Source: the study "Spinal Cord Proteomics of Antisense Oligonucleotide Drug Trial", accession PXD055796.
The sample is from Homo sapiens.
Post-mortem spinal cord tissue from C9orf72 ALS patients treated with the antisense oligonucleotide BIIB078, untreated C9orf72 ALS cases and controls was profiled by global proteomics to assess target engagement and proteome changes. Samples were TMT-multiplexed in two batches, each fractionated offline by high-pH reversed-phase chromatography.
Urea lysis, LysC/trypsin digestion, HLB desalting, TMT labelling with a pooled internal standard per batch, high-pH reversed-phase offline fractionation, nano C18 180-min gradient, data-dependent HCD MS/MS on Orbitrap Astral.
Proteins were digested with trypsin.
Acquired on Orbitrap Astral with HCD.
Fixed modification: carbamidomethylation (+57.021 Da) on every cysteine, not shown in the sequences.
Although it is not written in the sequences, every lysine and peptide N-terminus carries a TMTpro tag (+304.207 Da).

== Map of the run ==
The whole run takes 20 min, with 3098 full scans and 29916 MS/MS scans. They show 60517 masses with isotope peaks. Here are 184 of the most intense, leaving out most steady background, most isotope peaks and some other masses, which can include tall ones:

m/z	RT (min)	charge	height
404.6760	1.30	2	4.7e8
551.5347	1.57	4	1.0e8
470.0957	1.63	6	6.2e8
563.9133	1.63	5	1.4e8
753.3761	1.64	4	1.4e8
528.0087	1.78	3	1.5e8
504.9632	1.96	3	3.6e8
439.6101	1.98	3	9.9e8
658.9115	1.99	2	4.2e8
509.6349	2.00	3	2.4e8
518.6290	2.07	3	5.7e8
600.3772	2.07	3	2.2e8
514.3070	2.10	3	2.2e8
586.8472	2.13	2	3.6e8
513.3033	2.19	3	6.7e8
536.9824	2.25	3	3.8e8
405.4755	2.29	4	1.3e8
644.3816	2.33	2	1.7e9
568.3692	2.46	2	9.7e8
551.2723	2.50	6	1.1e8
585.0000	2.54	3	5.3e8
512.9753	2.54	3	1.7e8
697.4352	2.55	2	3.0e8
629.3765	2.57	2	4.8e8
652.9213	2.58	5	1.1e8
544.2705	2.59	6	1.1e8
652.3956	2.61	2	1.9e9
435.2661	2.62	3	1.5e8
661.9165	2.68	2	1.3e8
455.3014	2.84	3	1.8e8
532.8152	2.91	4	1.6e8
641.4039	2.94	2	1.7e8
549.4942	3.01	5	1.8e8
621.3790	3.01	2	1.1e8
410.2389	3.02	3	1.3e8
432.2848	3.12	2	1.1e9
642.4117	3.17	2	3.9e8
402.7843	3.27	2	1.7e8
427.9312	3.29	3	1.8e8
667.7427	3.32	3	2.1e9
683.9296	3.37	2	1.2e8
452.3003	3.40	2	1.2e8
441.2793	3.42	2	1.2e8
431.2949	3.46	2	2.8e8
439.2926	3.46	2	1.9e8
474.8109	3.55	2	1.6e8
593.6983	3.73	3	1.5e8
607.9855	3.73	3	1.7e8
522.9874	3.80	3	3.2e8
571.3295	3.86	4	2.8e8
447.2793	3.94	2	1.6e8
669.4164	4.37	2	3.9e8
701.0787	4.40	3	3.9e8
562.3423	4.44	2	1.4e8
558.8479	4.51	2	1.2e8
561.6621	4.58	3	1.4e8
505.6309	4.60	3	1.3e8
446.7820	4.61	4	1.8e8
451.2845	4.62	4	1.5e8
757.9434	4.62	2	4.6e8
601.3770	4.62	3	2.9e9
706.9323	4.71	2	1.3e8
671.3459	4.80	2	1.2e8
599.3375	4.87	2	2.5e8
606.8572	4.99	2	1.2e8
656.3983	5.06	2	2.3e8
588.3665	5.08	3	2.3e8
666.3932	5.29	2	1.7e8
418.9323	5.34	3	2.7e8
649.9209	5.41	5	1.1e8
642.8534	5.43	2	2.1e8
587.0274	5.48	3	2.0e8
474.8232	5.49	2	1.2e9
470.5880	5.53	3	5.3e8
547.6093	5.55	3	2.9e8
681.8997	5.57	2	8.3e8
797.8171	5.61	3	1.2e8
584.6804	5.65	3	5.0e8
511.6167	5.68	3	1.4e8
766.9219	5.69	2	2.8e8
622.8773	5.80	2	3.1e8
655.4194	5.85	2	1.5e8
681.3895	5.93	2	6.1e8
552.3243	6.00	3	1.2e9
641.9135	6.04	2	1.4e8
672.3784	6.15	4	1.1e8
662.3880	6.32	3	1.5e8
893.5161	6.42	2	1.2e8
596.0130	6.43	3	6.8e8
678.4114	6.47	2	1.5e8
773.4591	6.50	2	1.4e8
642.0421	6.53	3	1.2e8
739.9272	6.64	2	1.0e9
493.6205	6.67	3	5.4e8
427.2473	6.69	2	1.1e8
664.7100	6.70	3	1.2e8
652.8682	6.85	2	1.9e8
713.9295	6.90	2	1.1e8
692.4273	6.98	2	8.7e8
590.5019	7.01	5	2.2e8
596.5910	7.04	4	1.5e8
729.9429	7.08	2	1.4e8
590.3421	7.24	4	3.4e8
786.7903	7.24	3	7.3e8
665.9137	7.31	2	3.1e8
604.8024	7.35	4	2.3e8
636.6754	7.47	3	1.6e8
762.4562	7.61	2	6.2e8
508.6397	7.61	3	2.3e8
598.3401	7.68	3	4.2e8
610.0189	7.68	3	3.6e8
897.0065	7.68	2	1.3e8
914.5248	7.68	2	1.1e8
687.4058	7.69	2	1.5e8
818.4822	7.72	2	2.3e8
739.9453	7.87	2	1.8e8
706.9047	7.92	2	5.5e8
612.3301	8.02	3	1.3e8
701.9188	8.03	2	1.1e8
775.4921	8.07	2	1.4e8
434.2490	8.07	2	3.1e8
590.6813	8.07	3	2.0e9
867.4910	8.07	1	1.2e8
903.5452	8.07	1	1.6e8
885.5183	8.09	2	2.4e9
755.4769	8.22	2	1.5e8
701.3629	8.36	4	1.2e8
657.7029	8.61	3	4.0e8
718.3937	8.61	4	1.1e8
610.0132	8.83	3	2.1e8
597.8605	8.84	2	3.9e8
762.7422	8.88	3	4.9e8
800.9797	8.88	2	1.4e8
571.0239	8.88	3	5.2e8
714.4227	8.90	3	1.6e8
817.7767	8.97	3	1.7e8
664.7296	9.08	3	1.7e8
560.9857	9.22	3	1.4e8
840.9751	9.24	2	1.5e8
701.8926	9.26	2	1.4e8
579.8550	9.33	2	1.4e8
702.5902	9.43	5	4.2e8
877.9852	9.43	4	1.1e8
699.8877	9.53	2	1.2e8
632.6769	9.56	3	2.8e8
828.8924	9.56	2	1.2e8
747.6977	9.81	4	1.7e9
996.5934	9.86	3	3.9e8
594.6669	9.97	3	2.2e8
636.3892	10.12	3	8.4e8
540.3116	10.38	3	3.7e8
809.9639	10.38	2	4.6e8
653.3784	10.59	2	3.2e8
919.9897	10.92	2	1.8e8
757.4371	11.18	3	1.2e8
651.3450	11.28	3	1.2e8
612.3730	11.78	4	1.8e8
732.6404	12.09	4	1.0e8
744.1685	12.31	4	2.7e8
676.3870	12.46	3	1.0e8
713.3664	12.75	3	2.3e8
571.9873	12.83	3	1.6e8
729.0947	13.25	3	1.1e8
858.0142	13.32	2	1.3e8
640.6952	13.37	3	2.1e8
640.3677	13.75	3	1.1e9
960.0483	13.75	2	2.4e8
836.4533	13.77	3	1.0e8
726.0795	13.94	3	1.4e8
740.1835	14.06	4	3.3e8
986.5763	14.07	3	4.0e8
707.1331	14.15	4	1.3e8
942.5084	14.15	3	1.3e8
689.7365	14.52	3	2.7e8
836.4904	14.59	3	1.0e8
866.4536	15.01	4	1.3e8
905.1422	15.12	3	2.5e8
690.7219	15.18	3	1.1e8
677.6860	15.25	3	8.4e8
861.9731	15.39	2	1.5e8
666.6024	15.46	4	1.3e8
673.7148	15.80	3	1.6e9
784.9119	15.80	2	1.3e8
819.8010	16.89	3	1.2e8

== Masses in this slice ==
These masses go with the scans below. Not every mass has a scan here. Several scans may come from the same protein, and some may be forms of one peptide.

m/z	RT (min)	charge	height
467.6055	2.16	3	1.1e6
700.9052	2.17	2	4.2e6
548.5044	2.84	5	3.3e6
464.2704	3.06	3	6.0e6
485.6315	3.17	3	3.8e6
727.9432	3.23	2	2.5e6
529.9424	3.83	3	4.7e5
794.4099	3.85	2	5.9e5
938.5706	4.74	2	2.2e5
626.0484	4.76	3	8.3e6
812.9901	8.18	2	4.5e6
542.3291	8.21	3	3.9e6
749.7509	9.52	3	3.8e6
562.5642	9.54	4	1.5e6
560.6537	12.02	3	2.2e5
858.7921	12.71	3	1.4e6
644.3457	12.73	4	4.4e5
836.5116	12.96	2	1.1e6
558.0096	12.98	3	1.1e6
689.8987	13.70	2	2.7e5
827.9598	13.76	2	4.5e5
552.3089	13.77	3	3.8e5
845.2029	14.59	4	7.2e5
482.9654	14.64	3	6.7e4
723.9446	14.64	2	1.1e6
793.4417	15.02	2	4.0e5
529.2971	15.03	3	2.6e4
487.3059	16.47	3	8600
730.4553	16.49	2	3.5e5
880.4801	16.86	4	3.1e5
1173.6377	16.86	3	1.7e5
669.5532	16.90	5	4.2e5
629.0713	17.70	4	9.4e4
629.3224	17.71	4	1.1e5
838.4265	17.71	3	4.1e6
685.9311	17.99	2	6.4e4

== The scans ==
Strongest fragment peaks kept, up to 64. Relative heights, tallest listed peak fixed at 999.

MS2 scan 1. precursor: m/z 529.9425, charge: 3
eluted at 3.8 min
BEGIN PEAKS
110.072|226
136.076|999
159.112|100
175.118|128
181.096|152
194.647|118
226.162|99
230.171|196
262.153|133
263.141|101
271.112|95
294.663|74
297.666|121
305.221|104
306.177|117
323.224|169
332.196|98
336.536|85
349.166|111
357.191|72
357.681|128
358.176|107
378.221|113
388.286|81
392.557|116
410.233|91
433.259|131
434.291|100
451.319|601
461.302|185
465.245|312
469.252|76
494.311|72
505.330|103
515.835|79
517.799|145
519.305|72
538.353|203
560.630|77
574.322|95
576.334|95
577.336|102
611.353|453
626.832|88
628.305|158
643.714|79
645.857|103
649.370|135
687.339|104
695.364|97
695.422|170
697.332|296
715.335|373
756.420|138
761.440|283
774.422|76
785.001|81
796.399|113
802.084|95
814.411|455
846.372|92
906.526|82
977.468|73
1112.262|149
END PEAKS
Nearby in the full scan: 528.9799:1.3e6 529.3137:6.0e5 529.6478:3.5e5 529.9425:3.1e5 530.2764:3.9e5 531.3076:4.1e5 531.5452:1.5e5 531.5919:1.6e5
Matched peaks:
* 451.319 = y1
* 226.162 = y1^2+
* 611.353 = y2
* 306.177 = y2^2+
* 774.422 = y3
* 465.245 = b1
* 628.305 = b2
* 715.335 = b3
* 814.411 = b4
* 977.468 = b5
* 434.291 = y1-17
* 297.666 = y2-17^2+
* 697.332 = b3-18
* 796.399 = b4-18
* 687.339 = a3
* 136.076 = imm. Y
Suggested sequence: CYSVYCK
Confidence: 0.95
Next best: none in contention
Source protein: Hydroxymethylglutaryl-CoA synthase, cytoplasmic (HMGCS1, Q01581)

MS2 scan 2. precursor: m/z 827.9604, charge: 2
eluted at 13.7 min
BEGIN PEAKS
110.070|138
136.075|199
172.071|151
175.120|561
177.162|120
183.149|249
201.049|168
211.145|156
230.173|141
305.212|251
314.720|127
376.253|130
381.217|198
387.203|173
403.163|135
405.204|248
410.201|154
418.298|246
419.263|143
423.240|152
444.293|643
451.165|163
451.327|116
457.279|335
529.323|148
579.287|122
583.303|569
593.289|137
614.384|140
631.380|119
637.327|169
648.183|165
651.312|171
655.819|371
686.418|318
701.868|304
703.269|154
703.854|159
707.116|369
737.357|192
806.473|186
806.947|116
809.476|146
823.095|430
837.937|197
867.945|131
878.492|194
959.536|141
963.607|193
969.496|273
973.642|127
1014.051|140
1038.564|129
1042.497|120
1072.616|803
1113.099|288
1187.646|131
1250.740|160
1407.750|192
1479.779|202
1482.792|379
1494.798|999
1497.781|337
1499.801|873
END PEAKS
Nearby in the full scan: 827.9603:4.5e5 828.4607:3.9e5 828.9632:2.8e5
Matched peaks:
* 175.120 = y1
* 444.293 = y4
* 686.418 = y6
* 959.536 = y8
* 1072.616 = y9
* 1187.646 = y10
* 583.303 = b2
* 809.476 = b4
* 969.496 = b5
* 403.163 = int. CLE
* 136.075 = imm. Y
* 305.212 = intact tag
Suggested sequence: YDLLCLEGLVR
Confidence: 0.99
Next best: none in contention
Source protein: Phenylalanine--tRNA ligase beta subunit (FARSB, Q9NSD9)

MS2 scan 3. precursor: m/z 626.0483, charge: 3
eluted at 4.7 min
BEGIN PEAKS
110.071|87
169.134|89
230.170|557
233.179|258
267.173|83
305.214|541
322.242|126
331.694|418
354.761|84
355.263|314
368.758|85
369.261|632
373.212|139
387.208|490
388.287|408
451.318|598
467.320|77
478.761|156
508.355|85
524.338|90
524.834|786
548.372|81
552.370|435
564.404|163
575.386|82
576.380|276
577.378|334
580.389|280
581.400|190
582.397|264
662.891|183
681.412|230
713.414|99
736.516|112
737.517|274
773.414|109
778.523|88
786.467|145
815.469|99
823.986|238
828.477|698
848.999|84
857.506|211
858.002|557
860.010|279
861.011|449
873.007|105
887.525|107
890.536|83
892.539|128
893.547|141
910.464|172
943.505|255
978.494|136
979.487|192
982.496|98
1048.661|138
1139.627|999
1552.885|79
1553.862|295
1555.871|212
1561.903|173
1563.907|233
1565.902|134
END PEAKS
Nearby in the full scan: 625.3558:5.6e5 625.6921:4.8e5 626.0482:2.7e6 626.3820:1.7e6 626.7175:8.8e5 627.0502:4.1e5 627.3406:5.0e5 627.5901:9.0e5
Matched peaks:
* 451.318 = y1
* 552.370 = y2
* 681.412 = y3
* 828.477 = y4
* 943.505 = y5
* 1139.627 = y7
* 737.517 = b1
* 369.261 = b1^2+
* 467.320 = b3^2+
* 1048.661 = b4
* 524.834 = b4^2+
* 662.891 = b6^2+
* 713.414 = b7^2+
* 305.214 = intact tag
Suggested sequence: KPVDFETK
Confidence: 0.99
Next best: none in contention
Source protein: Cadherin-11 (CDH11, P55287)

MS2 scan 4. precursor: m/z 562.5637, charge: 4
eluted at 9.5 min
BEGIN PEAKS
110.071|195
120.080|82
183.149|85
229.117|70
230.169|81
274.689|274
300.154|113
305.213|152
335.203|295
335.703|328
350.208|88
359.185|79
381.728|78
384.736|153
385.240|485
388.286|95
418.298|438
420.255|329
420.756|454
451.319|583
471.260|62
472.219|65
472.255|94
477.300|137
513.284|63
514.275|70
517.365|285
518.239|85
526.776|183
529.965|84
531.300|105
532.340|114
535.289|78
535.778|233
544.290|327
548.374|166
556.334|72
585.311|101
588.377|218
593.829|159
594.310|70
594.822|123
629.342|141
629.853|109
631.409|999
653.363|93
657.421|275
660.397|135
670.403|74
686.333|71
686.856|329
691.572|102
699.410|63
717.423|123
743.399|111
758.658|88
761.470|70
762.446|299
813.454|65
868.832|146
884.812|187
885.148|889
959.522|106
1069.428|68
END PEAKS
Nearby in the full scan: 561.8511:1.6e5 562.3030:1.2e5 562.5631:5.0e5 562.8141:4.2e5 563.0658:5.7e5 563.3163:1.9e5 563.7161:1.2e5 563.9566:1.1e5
Matched peaks:
* 451.319 = y1
* 588.377 = y2
* 959.522 = y5
* 544.290 = y6^2+
* 593.829 = y7^2+
* 629.342 = y8^2+
* 686.856 = y9^2+
* 743.399 = y10^2+
* 418.298 = b1
* 517.365 = b2
* 631.409 = b3
* 762.446 = b4
* 699.410 = y3-17
* 350.208 = y3-17^2+
* 813.454 = y4-17
* 471.260 = y5-18^2+
* 535.289 = y6-18^2+
* 535.778 = y6-17^2+
* 585.311 = y7-17^2+
* 229.117 = int. LD
* 300.154 = int. LDA
* 110.071 = imm. H
* 305.213 = intact tag
Suggested sequence: LVNMLDAVQENQHK
Confidence: 0.99
Next best: none in contention
Source protein: Caveolae-associated protein 2 (CAVIN2, O95810)

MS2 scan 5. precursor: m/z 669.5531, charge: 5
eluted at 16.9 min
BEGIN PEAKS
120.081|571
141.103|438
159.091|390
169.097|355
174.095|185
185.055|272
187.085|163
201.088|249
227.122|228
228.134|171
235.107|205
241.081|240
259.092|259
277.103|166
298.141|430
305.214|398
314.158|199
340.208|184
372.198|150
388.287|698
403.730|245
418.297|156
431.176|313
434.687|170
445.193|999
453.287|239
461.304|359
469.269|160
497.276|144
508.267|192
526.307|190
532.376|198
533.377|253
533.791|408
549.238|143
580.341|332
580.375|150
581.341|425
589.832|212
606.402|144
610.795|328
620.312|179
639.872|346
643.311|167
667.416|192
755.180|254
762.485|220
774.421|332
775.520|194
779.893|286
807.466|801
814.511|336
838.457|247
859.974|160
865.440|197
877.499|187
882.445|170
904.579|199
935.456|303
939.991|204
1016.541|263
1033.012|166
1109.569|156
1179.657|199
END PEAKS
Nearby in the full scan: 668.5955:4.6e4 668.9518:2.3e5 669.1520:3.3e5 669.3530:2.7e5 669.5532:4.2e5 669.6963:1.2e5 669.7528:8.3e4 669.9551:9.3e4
Matched peaks:
* 277.103 = y2
* 445.193 = y4
* 877.499 = y5
* 580.341 = b2
* 807.466 = b4
* 259.092 = y2-18
* 298.141 = int. PAE
* 120.081 = imm. F
* 159.091 = imm. W
* 305.214 = intact tag
* 581.341 = b2 13C
Suggested sequence: QFVQWDELLCQLEAATQVKPAEE with an M+3 precursor
Confidence: 0.60
Next best: none in contention
Source protein: Dynactin subunit 3 (DCTN3, O75935), if the peptide is right

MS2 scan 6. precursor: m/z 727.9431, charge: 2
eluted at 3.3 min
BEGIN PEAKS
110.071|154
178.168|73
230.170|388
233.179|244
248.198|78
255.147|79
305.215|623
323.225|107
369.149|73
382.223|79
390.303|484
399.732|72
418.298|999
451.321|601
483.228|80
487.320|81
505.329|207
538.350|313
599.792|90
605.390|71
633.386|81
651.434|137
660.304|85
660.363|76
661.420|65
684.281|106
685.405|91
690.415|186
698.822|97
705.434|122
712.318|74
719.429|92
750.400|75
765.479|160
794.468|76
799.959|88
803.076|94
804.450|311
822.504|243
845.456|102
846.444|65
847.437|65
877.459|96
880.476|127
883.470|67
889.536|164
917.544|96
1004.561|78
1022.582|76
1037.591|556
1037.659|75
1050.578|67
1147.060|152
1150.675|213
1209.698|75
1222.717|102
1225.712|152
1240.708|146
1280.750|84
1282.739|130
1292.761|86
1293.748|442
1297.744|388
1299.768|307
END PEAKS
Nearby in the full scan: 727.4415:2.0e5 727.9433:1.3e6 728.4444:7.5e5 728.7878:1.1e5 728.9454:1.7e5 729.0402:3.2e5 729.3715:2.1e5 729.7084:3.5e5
Matched peaks:
* 451.321 = y1
* 538.350 = y2
* 651.434 = y3
* 765.479 = y4
* 822.504 = y5
* 1037.591 = y7
* 418.298 = b1
* 505.329 = b2
* 633.386 = b3
* 690.415 = b4
* 804.450 = b5
* 917.544 = b6
* 1004.561 = b7
* 487.320 = b2-18
* 390.303 = a1
* 605.390 = a3
* 889.536 = a6
* 719.429 = prec-17^2+
* 305.215 = intact tag
Suggested sequence: ISQGNISK
Confidence: 0.99
Next best: none in contention
Source protein: Signal recognition particle subunit SRP72 (SRP72, O76094)

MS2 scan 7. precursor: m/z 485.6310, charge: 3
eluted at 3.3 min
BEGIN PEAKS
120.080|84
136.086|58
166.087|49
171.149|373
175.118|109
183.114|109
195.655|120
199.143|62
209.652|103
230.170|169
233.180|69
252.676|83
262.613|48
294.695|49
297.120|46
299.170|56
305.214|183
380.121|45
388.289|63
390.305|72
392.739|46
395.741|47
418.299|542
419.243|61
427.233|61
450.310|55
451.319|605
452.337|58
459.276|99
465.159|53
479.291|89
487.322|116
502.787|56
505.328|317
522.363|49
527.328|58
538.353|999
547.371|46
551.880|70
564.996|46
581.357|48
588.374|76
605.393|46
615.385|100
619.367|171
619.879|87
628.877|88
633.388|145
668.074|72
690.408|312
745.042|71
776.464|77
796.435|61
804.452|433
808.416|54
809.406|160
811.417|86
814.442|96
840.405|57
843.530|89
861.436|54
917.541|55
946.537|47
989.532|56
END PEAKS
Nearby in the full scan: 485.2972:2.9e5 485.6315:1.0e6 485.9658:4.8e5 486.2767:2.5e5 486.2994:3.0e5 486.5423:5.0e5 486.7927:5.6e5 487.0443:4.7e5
The same neutral mass as scan 6, at another charge and at about the same time. Shared peaks include that scan's b1, b2, b3, b4, b5, b6, y1 and y2.
Matched peaks:
* 451.319 = y1
* 538.353 = y2
* 418.299 = b1
* 505.328 = b2
* 633.388 = b3
* 690.408 = b4
* 804.452 = b5
* 917.541 = b6
* 487.322 = b2-18
* 615.385 = b3-18
* 390.305 = a1
* 605.393 = a3
* 305.214 = intact tag
Suggested sequence: ISQGNISK
Confidence: 0.99
Next best: none in contention
Source protein: Signal recognition particle subunit SRP72 (SRP72, O76094)

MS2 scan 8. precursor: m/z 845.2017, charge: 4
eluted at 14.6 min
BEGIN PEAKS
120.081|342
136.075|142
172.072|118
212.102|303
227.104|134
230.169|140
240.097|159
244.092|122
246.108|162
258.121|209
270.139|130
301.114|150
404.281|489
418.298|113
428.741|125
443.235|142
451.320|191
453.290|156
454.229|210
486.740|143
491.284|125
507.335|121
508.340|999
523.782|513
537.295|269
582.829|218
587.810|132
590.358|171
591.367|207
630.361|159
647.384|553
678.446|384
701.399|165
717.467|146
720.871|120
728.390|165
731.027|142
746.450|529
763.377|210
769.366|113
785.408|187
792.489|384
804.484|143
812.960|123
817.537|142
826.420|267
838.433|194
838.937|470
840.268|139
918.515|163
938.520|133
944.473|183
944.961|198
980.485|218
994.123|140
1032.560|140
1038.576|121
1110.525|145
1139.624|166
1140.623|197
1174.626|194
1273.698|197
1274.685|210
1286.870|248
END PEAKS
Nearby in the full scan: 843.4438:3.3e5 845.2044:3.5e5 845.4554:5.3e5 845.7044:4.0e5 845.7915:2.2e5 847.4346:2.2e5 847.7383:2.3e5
Matched peaks:
* 451.320 = y1
* 508.340 = y2
* 678.446 = y4
* 491.284 = y7^2+
* 1038.576 = y8
* 1139.624 = y9
* 404.281 = b1
* 590.358 = b2
* 647.384 = b3
* 746.450 = b4
* 1174.626 = b9
* 1273.698 = b10
* 938.520 = y16-18^2+
* 212.102 = int. GPG
* 246.108 = int. TGS
* 301.114 = int. GNE
* 454.229 = int. PGLGE
* 1140.623 = y9 13C
Suggested sequence: VWGVGNEAGVGPGLGEWAVVTGSTDGIGK
Confidence: 0.90
Next best: none in contention
Source protein: Very-long-chain 3-oxoacyl-CoA reductase (HSD17B12, Q53GQ0)

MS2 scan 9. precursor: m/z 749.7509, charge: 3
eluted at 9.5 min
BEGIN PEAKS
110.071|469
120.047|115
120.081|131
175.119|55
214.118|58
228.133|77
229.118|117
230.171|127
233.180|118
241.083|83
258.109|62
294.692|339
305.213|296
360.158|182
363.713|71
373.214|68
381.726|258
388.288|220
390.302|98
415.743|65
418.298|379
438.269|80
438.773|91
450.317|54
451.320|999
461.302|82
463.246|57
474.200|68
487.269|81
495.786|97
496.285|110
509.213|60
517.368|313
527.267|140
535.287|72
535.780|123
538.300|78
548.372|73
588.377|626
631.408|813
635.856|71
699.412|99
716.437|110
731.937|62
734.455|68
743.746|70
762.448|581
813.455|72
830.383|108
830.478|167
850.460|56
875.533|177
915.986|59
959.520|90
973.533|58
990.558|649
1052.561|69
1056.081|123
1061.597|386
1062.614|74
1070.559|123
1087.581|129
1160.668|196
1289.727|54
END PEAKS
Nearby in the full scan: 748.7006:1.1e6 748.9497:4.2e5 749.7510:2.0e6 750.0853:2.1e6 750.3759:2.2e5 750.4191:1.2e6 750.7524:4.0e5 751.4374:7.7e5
The same neutral mass as scan 4, in a different charge state and at about the same time. Shared peaks include scan 4's b1, b2, b3, b4, y1, y2 and y5.
Matched peaks:
* 451.320 = y1
* 588.377 = y2
* 294.692 = y2^2+
* 716.437 = y3
* 830.478 = y4
* 415.743 = y4^2+
* 959.520 = y5
* 1087.581 = y6
* 418.298 = b1
* 517.368 = b2
* 631.408 = b3
* 762.448 = b4
* 875.533 = b5
* 990.558 = b6
* 1061.597 = b7
* 1160.668 = b8
* 699.412 = y3-17
* 813.455 = y4-17
* 1070.559 = y6-17
* 535.287 = y6-18^2+
* 535.780 = y6-17^2+
* 973.533 = b6-17
* 390.302 = a1
* 734.455 = a4
* 743.746 = prec-18^3+
* 214.118 = int. VN
* 228.133 = int. VQ
* 229.118 = int. LD
* 258.109 = int. QE
* 360.158 = int. MLD
* 474.200 = int. NMLD
* 509.213 = int. ENQH
* 110.071 = imm. H
* 305.213 = intact tag
Suggested sequence: LVNMLDAVQENQHK
Confidence: 0.99
Next best: none in contention
Source protein: Caveolae-associated protein 2 (CAVIN2, O95810)

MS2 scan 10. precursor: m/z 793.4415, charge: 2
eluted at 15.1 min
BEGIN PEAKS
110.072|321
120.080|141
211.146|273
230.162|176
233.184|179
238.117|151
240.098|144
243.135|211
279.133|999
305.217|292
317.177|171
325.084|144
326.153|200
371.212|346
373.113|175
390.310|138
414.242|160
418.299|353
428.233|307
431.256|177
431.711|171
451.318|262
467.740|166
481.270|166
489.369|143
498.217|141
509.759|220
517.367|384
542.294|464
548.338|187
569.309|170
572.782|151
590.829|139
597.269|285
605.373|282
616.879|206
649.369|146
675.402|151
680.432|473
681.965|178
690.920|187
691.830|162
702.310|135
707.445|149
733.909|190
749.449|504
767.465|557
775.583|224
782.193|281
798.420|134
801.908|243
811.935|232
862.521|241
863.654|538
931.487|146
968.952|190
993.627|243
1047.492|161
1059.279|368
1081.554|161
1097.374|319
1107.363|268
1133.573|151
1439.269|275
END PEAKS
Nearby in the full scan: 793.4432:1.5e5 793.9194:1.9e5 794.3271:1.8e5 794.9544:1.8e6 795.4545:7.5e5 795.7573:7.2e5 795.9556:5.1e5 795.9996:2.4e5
Matched peaks:
* 279.133 = y2
* 418.299 = b1
* 517.367 = b2
* 680.432 = b3
* 767.465 = b4
* 993.627 = b6
* 749.449 = b4-18
* 390.310 = a1
* 489.369 = a2
* 305.217 = intact tag
Suggested sequence: LVYSILEGQPY
Confidence: 0.99
Next best: none in contention
Source protein: Cadherin-11 (CDH11, P55287) (or a close relative)

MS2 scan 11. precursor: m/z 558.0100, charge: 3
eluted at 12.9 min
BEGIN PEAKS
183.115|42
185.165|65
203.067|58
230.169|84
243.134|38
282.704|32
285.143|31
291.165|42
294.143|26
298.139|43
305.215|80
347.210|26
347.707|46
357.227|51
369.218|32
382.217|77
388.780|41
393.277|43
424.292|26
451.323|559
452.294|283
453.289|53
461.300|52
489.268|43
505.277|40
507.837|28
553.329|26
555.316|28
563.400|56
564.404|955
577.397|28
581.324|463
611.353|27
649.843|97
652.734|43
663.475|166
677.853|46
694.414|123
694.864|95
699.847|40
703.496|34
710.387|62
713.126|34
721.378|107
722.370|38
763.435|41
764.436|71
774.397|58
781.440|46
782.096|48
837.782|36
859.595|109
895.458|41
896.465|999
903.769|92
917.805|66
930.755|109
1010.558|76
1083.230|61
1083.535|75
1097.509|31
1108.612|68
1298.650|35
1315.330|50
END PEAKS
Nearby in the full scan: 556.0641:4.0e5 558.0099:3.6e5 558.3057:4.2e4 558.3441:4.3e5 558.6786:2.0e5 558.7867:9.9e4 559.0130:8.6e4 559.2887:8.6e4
Matched peaks:
* 451.323 = y1
* 564.404 = y2
* 282.704 = y2^2+
* 663.475 = y3
* 388.780 = y4^2+
* 581.324 = b2
* 694.414 = b3
* 781.440 = b4
* 896.465 = b5
* 1108.612 = b7
* 763.435 = b4-18
* 424.292 = a1
* 553.329 = a2
* 203.067 = int. SD
* 243.134 = int. EI
* 305.215 = intact tag
Suggested sequence: FEISDIVIK
Confidence: 0.99
Next best: none in contention
Source protein: Phenylalanine--tRNA ligase beta subunit (FARSB, Q9NSD9)

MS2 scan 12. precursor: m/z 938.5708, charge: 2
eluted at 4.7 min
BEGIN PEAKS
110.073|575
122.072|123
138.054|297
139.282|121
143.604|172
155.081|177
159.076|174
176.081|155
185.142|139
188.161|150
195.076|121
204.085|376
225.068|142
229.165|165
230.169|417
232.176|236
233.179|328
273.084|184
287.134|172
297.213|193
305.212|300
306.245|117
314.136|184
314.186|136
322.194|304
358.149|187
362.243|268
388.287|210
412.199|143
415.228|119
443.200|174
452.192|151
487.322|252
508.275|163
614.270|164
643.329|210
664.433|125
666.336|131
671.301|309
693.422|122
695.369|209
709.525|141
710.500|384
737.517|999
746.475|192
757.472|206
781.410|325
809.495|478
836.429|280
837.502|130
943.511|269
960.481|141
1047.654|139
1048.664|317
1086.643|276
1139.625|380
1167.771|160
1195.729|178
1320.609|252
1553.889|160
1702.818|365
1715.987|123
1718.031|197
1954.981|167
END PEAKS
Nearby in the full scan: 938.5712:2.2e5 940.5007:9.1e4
Same neutral mass as scan 3, in a different charge state and at about the same time. Recurring here: that scan's b1, b4, y5 and y7.
Matched peaks:
* 943.511 = y5
* 1139.625 = y7
* 737.517 = b1
* 1048.664 = b4
* 1195.729 = b5
* 709.525 = a1
* 305.212 = intact tag
Suggested sequence: KPVDFETK
Confidence: 0.95
Next best: none in contention
Source protein: Cadherin-11 (CDH11, P55287)

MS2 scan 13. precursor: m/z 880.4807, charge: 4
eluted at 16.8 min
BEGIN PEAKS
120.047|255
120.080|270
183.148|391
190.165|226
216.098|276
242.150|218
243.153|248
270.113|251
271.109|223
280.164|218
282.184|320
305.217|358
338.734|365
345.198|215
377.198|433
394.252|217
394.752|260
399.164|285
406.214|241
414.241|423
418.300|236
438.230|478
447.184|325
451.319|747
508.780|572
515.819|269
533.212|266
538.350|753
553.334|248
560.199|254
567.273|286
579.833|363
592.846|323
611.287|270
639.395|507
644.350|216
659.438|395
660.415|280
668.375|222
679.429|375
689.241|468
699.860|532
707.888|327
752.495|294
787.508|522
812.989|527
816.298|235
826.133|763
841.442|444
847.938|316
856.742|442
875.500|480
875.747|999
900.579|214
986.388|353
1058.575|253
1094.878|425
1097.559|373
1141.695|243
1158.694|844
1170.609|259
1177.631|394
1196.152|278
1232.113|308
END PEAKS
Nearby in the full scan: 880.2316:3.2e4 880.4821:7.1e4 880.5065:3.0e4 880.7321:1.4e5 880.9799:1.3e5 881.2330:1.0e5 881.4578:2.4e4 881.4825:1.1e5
Matched peaks:
* 451.319 = y1
* 538.350 = y2
* 639.395 = y3
* 752.495 = y4
* 418.300 = b1
* 659.438 = b3
* 787.508 = b4
* 900.579 = b5
Suggested sequence: ILQQIEEPLALASGALPDWCEQLTSK
Confidence: 0.90
Next best: none in contention
Source protein: E3 ubiquitin-protein ligase HECTD1 (HECTD1, Q9ULT8)

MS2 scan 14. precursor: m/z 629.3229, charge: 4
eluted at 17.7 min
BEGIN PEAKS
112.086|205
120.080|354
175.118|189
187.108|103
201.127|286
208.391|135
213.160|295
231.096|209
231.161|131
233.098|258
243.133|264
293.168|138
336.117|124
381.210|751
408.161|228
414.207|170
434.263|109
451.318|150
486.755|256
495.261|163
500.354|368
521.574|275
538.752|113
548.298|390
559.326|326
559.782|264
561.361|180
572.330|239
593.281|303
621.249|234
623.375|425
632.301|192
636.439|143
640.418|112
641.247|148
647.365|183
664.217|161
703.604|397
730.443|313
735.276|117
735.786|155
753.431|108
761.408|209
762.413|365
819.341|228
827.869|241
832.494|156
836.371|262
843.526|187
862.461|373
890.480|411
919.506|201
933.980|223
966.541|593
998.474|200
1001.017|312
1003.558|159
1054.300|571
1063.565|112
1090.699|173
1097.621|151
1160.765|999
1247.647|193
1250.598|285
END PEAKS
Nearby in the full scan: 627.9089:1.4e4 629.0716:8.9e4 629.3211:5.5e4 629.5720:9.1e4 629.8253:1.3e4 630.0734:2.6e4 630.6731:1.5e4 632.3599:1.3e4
Matched peaks:
* 175.118 = y1
* 500.354 = y4
* 730.443 = y6
* 843.526 = y7
* 1003.558 = y8
* 548.298 = b2
* 647.365 = b3
* 761.408 = b4
* 1247.647 = y10-17
* 112.086 = imm. R-17
* 120.080 = imm. F
* 762.413 = b4 13C
Suggested sequence: ENVNVEEMFNCITELVLR with an M+1 precursor
Confidence: 0.99
Next best: none in contention
Source protein: Ras-related protein Rab-35 (RAB35, Q15286)

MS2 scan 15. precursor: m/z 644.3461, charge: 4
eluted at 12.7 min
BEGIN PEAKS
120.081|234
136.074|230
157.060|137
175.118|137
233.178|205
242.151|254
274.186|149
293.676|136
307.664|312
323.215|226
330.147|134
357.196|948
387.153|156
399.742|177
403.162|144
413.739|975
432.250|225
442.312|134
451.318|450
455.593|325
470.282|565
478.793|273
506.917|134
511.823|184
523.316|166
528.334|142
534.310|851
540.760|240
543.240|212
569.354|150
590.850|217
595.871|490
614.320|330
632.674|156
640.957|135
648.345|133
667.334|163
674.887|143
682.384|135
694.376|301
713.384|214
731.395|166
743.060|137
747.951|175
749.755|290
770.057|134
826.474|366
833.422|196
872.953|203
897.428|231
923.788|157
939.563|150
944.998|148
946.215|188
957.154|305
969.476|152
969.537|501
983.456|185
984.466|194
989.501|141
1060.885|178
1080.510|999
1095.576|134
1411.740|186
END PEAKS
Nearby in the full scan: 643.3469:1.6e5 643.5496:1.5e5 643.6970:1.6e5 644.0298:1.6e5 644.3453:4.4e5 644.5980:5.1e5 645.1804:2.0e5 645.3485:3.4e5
Matched peaks:
* 175.118 = y1
* 274.186 = y2
* 694.376 = y5
* 983.456 = y8
* 1080.510 = y9
* 540.760 = y9^2+
* 614.320 = b3
* 307.664 = b3^2+
* 713.384 = b4
* 357.196 = b4^2+
* 826.474 = b5
* 413.739 = b5^2+
* 939.563 = b6
* 470.282 = b6^2+
* 534.310 = b7^2+
* 590.850 = b8^2+
* 682.384 = b10-18^2+
* 242.151 = int. LQ
* 120.081 = imm. F
* 984.466 = y8 13C
Suggested sequence: DGHVILQLNSIPSSDFLCVR
Confidence: 0.99
Next best: none in contention
Source protein: Complement C5 (C5, P01031)

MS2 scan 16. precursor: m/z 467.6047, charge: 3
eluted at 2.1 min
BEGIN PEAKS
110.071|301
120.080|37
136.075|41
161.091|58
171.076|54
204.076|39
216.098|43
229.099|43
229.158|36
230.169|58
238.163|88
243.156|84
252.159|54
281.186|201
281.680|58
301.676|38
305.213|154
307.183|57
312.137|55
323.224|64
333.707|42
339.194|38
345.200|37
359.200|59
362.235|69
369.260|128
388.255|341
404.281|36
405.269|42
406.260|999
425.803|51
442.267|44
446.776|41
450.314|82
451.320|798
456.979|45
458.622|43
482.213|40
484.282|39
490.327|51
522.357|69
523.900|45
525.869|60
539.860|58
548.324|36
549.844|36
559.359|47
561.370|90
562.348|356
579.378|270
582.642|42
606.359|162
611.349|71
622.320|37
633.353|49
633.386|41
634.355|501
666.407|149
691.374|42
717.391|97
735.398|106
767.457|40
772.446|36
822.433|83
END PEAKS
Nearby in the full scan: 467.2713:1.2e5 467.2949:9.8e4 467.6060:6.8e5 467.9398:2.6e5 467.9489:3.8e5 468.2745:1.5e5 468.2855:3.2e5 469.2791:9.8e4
Matched peaks:
* 451.320 = y1
* 579.378 = y2
* 666.407 = y3
* 333.707 = y3^2+
* 767.457 = y4
* 406.260 = b1
* 634.355 = b3
* 735.398 = b4
* 822.433 = b5
* 561.370 = y2-18
* 562.348 = y2-17
* 281.680 = y2-17^2+
* 717.391 = b4-18
* 606.359 = a3
* 216.098 = int. SQ
* 229.099 = int. PM
* 305.213 = intact tag
Suggested sequence: TPMTSQK
Confidence: 0.95
Next best: none in contention
Source protein: Hydroxyacyl-coenzyme A dehydrogenase, mitochondrial (HADH, Q16836)

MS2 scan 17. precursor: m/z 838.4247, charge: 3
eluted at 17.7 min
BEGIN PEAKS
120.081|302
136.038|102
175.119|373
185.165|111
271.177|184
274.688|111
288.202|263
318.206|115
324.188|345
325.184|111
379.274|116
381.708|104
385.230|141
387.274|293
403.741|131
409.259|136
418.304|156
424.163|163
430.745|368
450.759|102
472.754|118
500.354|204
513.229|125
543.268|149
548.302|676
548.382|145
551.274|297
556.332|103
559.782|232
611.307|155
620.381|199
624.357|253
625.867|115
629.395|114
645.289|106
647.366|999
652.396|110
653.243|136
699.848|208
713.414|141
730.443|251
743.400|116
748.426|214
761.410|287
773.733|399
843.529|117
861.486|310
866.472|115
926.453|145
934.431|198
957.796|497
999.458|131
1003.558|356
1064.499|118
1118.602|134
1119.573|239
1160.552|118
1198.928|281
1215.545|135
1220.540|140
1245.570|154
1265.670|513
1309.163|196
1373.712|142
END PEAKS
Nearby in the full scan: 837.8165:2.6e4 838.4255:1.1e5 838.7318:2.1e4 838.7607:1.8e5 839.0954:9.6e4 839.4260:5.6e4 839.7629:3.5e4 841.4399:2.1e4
Matched peaks:
* 175.119 = y1
* 288.202 = y2
* 387.274 = y3
* 500.354 = y4
* 629.395 = y5
* 730.443 = y6
* 843.529 = y7
* 1003.558 = y8
* 548.302 = b2
* 647.366 = b3
* 761.410 = b4
* 271.177 = y2-17
* 713.414 = y6-17
* 743.400 = b4-18
* 120.081 = imm. F
Suggested sequence: ENVNVEEMFNCITELVLR
Confidence: 0.99
Next best: none in contention
Source protein: Ras-related protein Rab-35 (RAB35, Q15286)

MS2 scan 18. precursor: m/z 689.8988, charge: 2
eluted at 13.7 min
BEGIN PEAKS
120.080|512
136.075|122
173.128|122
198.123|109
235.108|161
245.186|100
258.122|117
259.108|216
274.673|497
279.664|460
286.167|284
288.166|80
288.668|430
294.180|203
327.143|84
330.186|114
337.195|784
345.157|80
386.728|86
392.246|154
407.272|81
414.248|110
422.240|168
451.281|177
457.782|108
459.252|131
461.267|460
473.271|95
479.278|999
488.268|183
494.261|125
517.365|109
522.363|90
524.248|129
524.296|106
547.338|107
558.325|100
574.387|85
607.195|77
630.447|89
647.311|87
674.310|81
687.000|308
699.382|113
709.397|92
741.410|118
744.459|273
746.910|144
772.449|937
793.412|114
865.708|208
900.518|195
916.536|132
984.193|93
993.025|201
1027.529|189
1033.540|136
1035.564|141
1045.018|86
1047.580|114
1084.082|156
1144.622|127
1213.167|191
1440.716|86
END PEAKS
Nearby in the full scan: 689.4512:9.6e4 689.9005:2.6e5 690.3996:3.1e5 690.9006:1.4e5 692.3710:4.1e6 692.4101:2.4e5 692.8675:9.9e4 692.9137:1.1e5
Matched peaks:
* 245.186 = y2
* 392.246 = b1
* 479.278 = b2
* 772.449 = b5
* 900.518 = b6
* 1047.580 = b7
* 461.267 = b2-18
* 558.325 = b3-18
* 451.281 = a2
* 744.459 = a5
* 294.180 = int. PPV
* 422.240 = int. PPVQ
* 120.080 = imm. F
Suggested sequence: SSPPVQFSLL
Confidence: 0.99
Next best: none in contention
Source protein: AP-2 complex subunit alpha-1 (AP2A1, O95782)

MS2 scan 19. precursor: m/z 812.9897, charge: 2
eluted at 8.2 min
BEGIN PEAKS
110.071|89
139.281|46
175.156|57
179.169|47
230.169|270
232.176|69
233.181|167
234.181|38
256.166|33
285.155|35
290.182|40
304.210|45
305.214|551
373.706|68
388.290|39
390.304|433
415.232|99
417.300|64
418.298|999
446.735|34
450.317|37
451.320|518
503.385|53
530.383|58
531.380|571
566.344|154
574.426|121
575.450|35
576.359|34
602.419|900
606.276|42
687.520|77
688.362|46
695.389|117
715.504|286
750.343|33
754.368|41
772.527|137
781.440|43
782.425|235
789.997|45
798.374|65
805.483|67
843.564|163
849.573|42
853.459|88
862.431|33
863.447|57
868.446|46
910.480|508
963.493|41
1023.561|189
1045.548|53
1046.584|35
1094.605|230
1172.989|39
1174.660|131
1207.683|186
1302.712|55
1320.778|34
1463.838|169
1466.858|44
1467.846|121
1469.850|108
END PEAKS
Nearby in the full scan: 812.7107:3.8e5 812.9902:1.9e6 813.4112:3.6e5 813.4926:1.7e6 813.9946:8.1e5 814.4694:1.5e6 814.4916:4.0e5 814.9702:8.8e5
Matched peaks:
* 451.320 = y1
* 566.344 = y2
* 695.389 = y3
* 782.425 = y4
* 853.459 = y5
* 910.480 = y6
* 1023.561 = y7
* 1094.605 = y8
* 1207.683 = y9
* 418.298 = b1
* 531.380 = b2
* 602.419 = b3
* 715.504 = b4
* 772.527 = b5
* 843.564 = b6
* 1174.660 = b9
* 446.735 = y6-18^2+
* 390.304 = a1
* 503.385 = a2
* 574.426 = a3
* 305.214 = intact tag
Suggested sequence: ILAIGASEDK
Confidence: 0.99
Next best: none in contention
Source protein: Dihydrolipoyllysine-residue acetyltransferase component of pyruvate dehydrogenase complex, mitochondrial (DLAT, P10515)

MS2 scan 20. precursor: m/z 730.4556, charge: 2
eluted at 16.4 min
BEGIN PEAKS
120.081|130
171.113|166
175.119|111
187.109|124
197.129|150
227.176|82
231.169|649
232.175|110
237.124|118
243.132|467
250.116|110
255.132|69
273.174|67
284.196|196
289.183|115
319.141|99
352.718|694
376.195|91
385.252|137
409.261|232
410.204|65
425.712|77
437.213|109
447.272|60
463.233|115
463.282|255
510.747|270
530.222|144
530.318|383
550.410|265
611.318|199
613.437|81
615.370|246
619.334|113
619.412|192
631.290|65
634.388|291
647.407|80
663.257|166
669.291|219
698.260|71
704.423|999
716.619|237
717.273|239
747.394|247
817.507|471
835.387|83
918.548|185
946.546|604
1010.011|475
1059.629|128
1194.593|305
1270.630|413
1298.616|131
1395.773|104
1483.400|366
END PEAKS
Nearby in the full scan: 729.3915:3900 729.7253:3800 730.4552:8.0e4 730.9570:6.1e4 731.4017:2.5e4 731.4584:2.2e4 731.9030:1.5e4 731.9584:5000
Matched peaks:
* 231.169 = y2
* 463.282 = b2
* 647.407 = b4
* 704.423 = b5
* 817.507 = b6
* 946.546 = b7
* 1059.629 = b8
* 918.548 = a7
* 284.196 = int. IGI
Suggested sequence: TGLAGLEIGILV
Confidence: 0.99
Next best: none in contention
Source protein: Very-long-chain 3-oxoacyl-CoA reductase (HSD17B12, Q53GQ0)

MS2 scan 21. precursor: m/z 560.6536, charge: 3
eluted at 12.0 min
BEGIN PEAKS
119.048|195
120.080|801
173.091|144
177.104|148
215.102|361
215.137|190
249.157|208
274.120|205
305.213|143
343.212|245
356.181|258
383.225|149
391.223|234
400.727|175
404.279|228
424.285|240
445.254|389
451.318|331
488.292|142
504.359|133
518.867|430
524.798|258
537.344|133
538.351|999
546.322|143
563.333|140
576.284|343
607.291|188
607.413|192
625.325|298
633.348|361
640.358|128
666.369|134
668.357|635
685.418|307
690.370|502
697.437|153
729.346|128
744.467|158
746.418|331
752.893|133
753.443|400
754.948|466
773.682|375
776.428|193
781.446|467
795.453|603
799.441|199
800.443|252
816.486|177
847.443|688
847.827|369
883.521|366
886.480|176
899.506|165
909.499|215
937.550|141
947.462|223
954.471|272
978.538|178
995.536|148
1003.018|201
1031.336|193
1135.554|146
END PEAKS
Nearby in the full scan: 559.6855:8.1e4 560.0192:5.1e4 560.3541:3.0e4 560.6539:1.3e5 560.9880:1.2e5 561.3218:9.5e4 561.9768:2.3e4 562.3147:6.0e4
Matched peaks:
* 451.318 = y1
* 538.351 = y2
* 685.418 = y3
* 343.212 = y3^2+
* 800.443 = y4
* 400.727 = y4^2+
* 899.506 = y5
* 668.357 = b3
* 781.446 = b4
* 995.536 = b6
* 424.285 = a1
* 640.358 = a3
* 753.443 = a4
* 120.080 = imm. F
* 305.213 = intact tag
Suggested sequence: FESLVDFSK
Confidence: 0.99
Next best: none in contention
Source protein: Hydroxyacyl-coenzyme A dehydrogenase, mitochondrial (HADH, Q16836)

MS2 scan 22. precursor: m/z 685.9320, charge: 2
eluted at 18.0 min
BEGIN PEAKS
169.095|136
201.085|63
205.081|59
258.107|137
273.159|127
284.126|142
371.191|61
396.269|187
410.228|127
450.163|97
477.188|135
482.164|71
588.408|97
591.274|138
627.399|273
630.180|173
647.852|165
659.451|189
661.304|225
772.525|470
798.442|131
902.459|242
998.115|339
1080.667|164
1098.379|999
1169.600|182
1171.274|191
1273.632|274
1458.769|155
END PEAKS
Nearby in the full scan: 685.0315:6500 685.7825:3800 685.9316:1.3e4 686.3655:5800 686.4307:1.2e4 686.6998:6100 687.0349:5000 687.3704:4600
Matched peaks: nothing assigned
Suggested sequence: no peptide assigned

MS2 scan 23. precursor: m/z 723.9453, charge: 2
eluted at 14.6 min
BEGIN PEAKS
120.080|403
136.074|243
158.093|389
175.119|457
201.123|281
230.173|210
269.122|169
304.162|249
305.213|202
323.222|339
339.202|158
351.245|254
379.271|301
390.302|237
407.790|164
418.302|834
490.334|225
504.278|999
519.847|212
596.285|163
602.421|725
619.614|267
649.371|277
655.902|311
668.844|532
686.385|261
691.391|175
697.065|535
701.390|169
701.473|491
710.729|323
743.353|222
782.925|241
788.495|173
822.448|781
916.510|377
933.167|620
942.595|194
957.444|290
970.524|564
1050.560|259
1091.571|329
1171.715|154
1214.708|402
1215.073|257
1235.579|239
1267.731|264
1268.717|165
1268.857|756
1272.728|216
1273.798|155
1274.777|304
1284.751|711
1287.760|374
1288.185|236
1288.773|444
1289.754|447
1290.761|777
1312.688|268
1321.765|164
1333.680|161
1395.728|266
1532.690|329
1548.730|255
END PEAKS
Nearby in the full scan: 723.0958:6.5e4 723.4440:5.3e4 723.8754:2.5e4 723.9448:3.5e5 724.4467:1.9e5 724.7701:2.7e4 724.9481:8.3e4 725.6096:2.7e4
Matched peaks:
* 175.119 = y1
* 304.162 = y2
* 504.278 = y4
* 916.510 = y8
* 418.302 = b1
* 602.421 = b3
* 158.093 = y1-17
* 390.302 = a1
* 305.213 = intact tag
Suggested sequence: LIAVLESIER
Confidence: 0.99
Next best: none in contention
Source protein: E3 ubiquitin-protein ligase HECTD1 (HECTD1, Q9ULT8)

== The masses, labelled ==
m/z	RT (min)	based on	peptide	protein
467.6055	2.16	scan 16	TPMTSQK	HADH
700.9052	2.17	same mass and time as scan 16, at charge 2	TPMTSQK	HADH
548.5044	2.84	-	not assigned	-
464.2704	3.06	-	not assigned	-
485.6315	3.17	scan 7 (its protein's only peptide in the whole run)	ISQGNISK	SRP72 (rests on one peptide)
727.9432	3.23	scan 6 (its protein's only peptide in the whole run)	ISQGNISK	SRP72 (rests on one peptide)
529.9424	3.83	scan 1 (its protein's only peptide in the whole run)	CYSVYCK	HMGCS1 (rests on one peptide)
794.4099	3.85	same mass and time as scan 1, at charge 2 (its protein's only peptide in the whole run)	CYSVYCK	HMGCS1 (rests on one peptide)
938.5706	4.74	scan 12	KPVDFETK	CDH11
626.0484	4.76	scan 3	KPVDFETK	CDH11
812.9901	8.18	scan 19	ILAIGASEDK	DLAT
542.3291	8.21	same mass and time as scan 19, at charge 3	ILAIGASEDK	DLAT
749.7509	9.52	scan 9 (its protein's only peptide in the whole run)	LVNMLDAVQENQHK	CAVIN2 (rests on one peptide)
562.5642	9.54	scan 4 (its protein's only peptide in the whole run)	LVNMLDAVQENQHK	CAVIN2 (rests on one peptide)
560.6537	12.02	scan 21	FESLVDFSK	HADH
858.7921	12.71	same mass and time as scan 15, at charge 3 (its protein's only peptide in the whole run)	DGHVILQLNSIPSSDFLCVR	C5 (rests on one peptide)
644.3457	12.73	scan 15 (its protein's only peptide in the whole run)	DGHVILQLNSIPSSDFLCVR	C5 (rests on one peptide)
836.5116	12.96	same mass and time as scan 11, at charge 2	FEISDIVIK	FARSB
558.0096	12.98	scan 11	FEISDIVIK	FARSB
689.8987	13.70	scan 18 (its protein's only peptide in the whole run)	SSPPVQFSLL	AP2A1 (rests on one peptide)
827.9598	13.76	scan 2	YDLLCLEGLVR	FARSB
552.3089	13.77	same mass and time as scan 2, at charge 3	YDLLCLEGLVR	FARSB
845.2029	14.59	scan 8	VWGVGNEAGVGPGLGEWAVVTGSTDGIGK	HSD17B12
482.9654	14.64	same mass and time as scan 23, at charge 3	LIAVLESIER	HECTD1
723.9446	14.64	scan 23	LIAVLESIER	HECTD1
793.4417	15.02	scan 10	LVYSILEGQPY	CDH11 (or a close relative)
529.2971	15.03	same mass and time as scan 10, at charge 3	LVYSILEGQPY	CDH11 (or a close relative)
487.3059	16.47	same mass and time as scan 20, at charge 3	TGLAGLEIGILV	HSD17B12
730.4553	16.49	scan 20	TGLAGLEIGILV	HSD17B12
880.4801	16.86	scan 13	ILQQIEEPLALASGALPDWCEQLTSK	HECTD1
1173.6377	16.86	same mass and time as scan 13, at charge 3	ILQQIEEPLALASGALPDWCEQLTSK	HECTD1
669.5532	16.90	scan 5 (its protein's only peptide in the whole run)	QFVQWDELLCQLEAATQVKPAEE with an M+3 precursor (uncertain)	DCTN3, if the peptide is right (rests on one peptide)
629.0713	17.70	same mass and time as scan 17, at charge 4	ENVNVEEMFNCITELVLR	RAB35
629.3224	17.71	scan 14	ENVNVEEMFNCITELVLR with an M+1 precursor	RAB35
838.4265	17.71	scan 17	ENVNVEEMFNCITELVLR	RAB35
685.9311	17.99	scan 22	not assigned	-

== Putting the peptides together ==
- Scans 2 and 11: 2 peptides of Phenylalanine--tRNA ligase beta subunit (FARSB, Q9NSD9). These scans cover residues 72-82 and 475-483 of its 589 residues.
- Scans 3, 10 and 12: 2 peptides of Cadherin-11 (CDH11, P55287). These scans cover residues 197-207 and 333-340 of its 796 residues. 1 of the peptides could also come from a close relative.
- Scans 8 and 20: 2 peptides of Very-long-chain 3-oxoacyl-CoA reductase (HSD17B12, Q53GQ0). These scans cover residues 36-64 and 120-131 of its 312 residues.
- Scans 13 and 23: 2 peptides of E3 ubiquitin-protein ligase HECTD1 (HECTD1, Q9ULT8). These scans cover residues 968-977 and 2045-2070 of its 2610 residues.
- Scans 16 and 21: 2 peptides of Hydroxyacyl-coenzyme A dehydrogenase, mitochondrial (HADH, Q16836). These scans cover residues 186-192 and 194-202 of its 314 residues.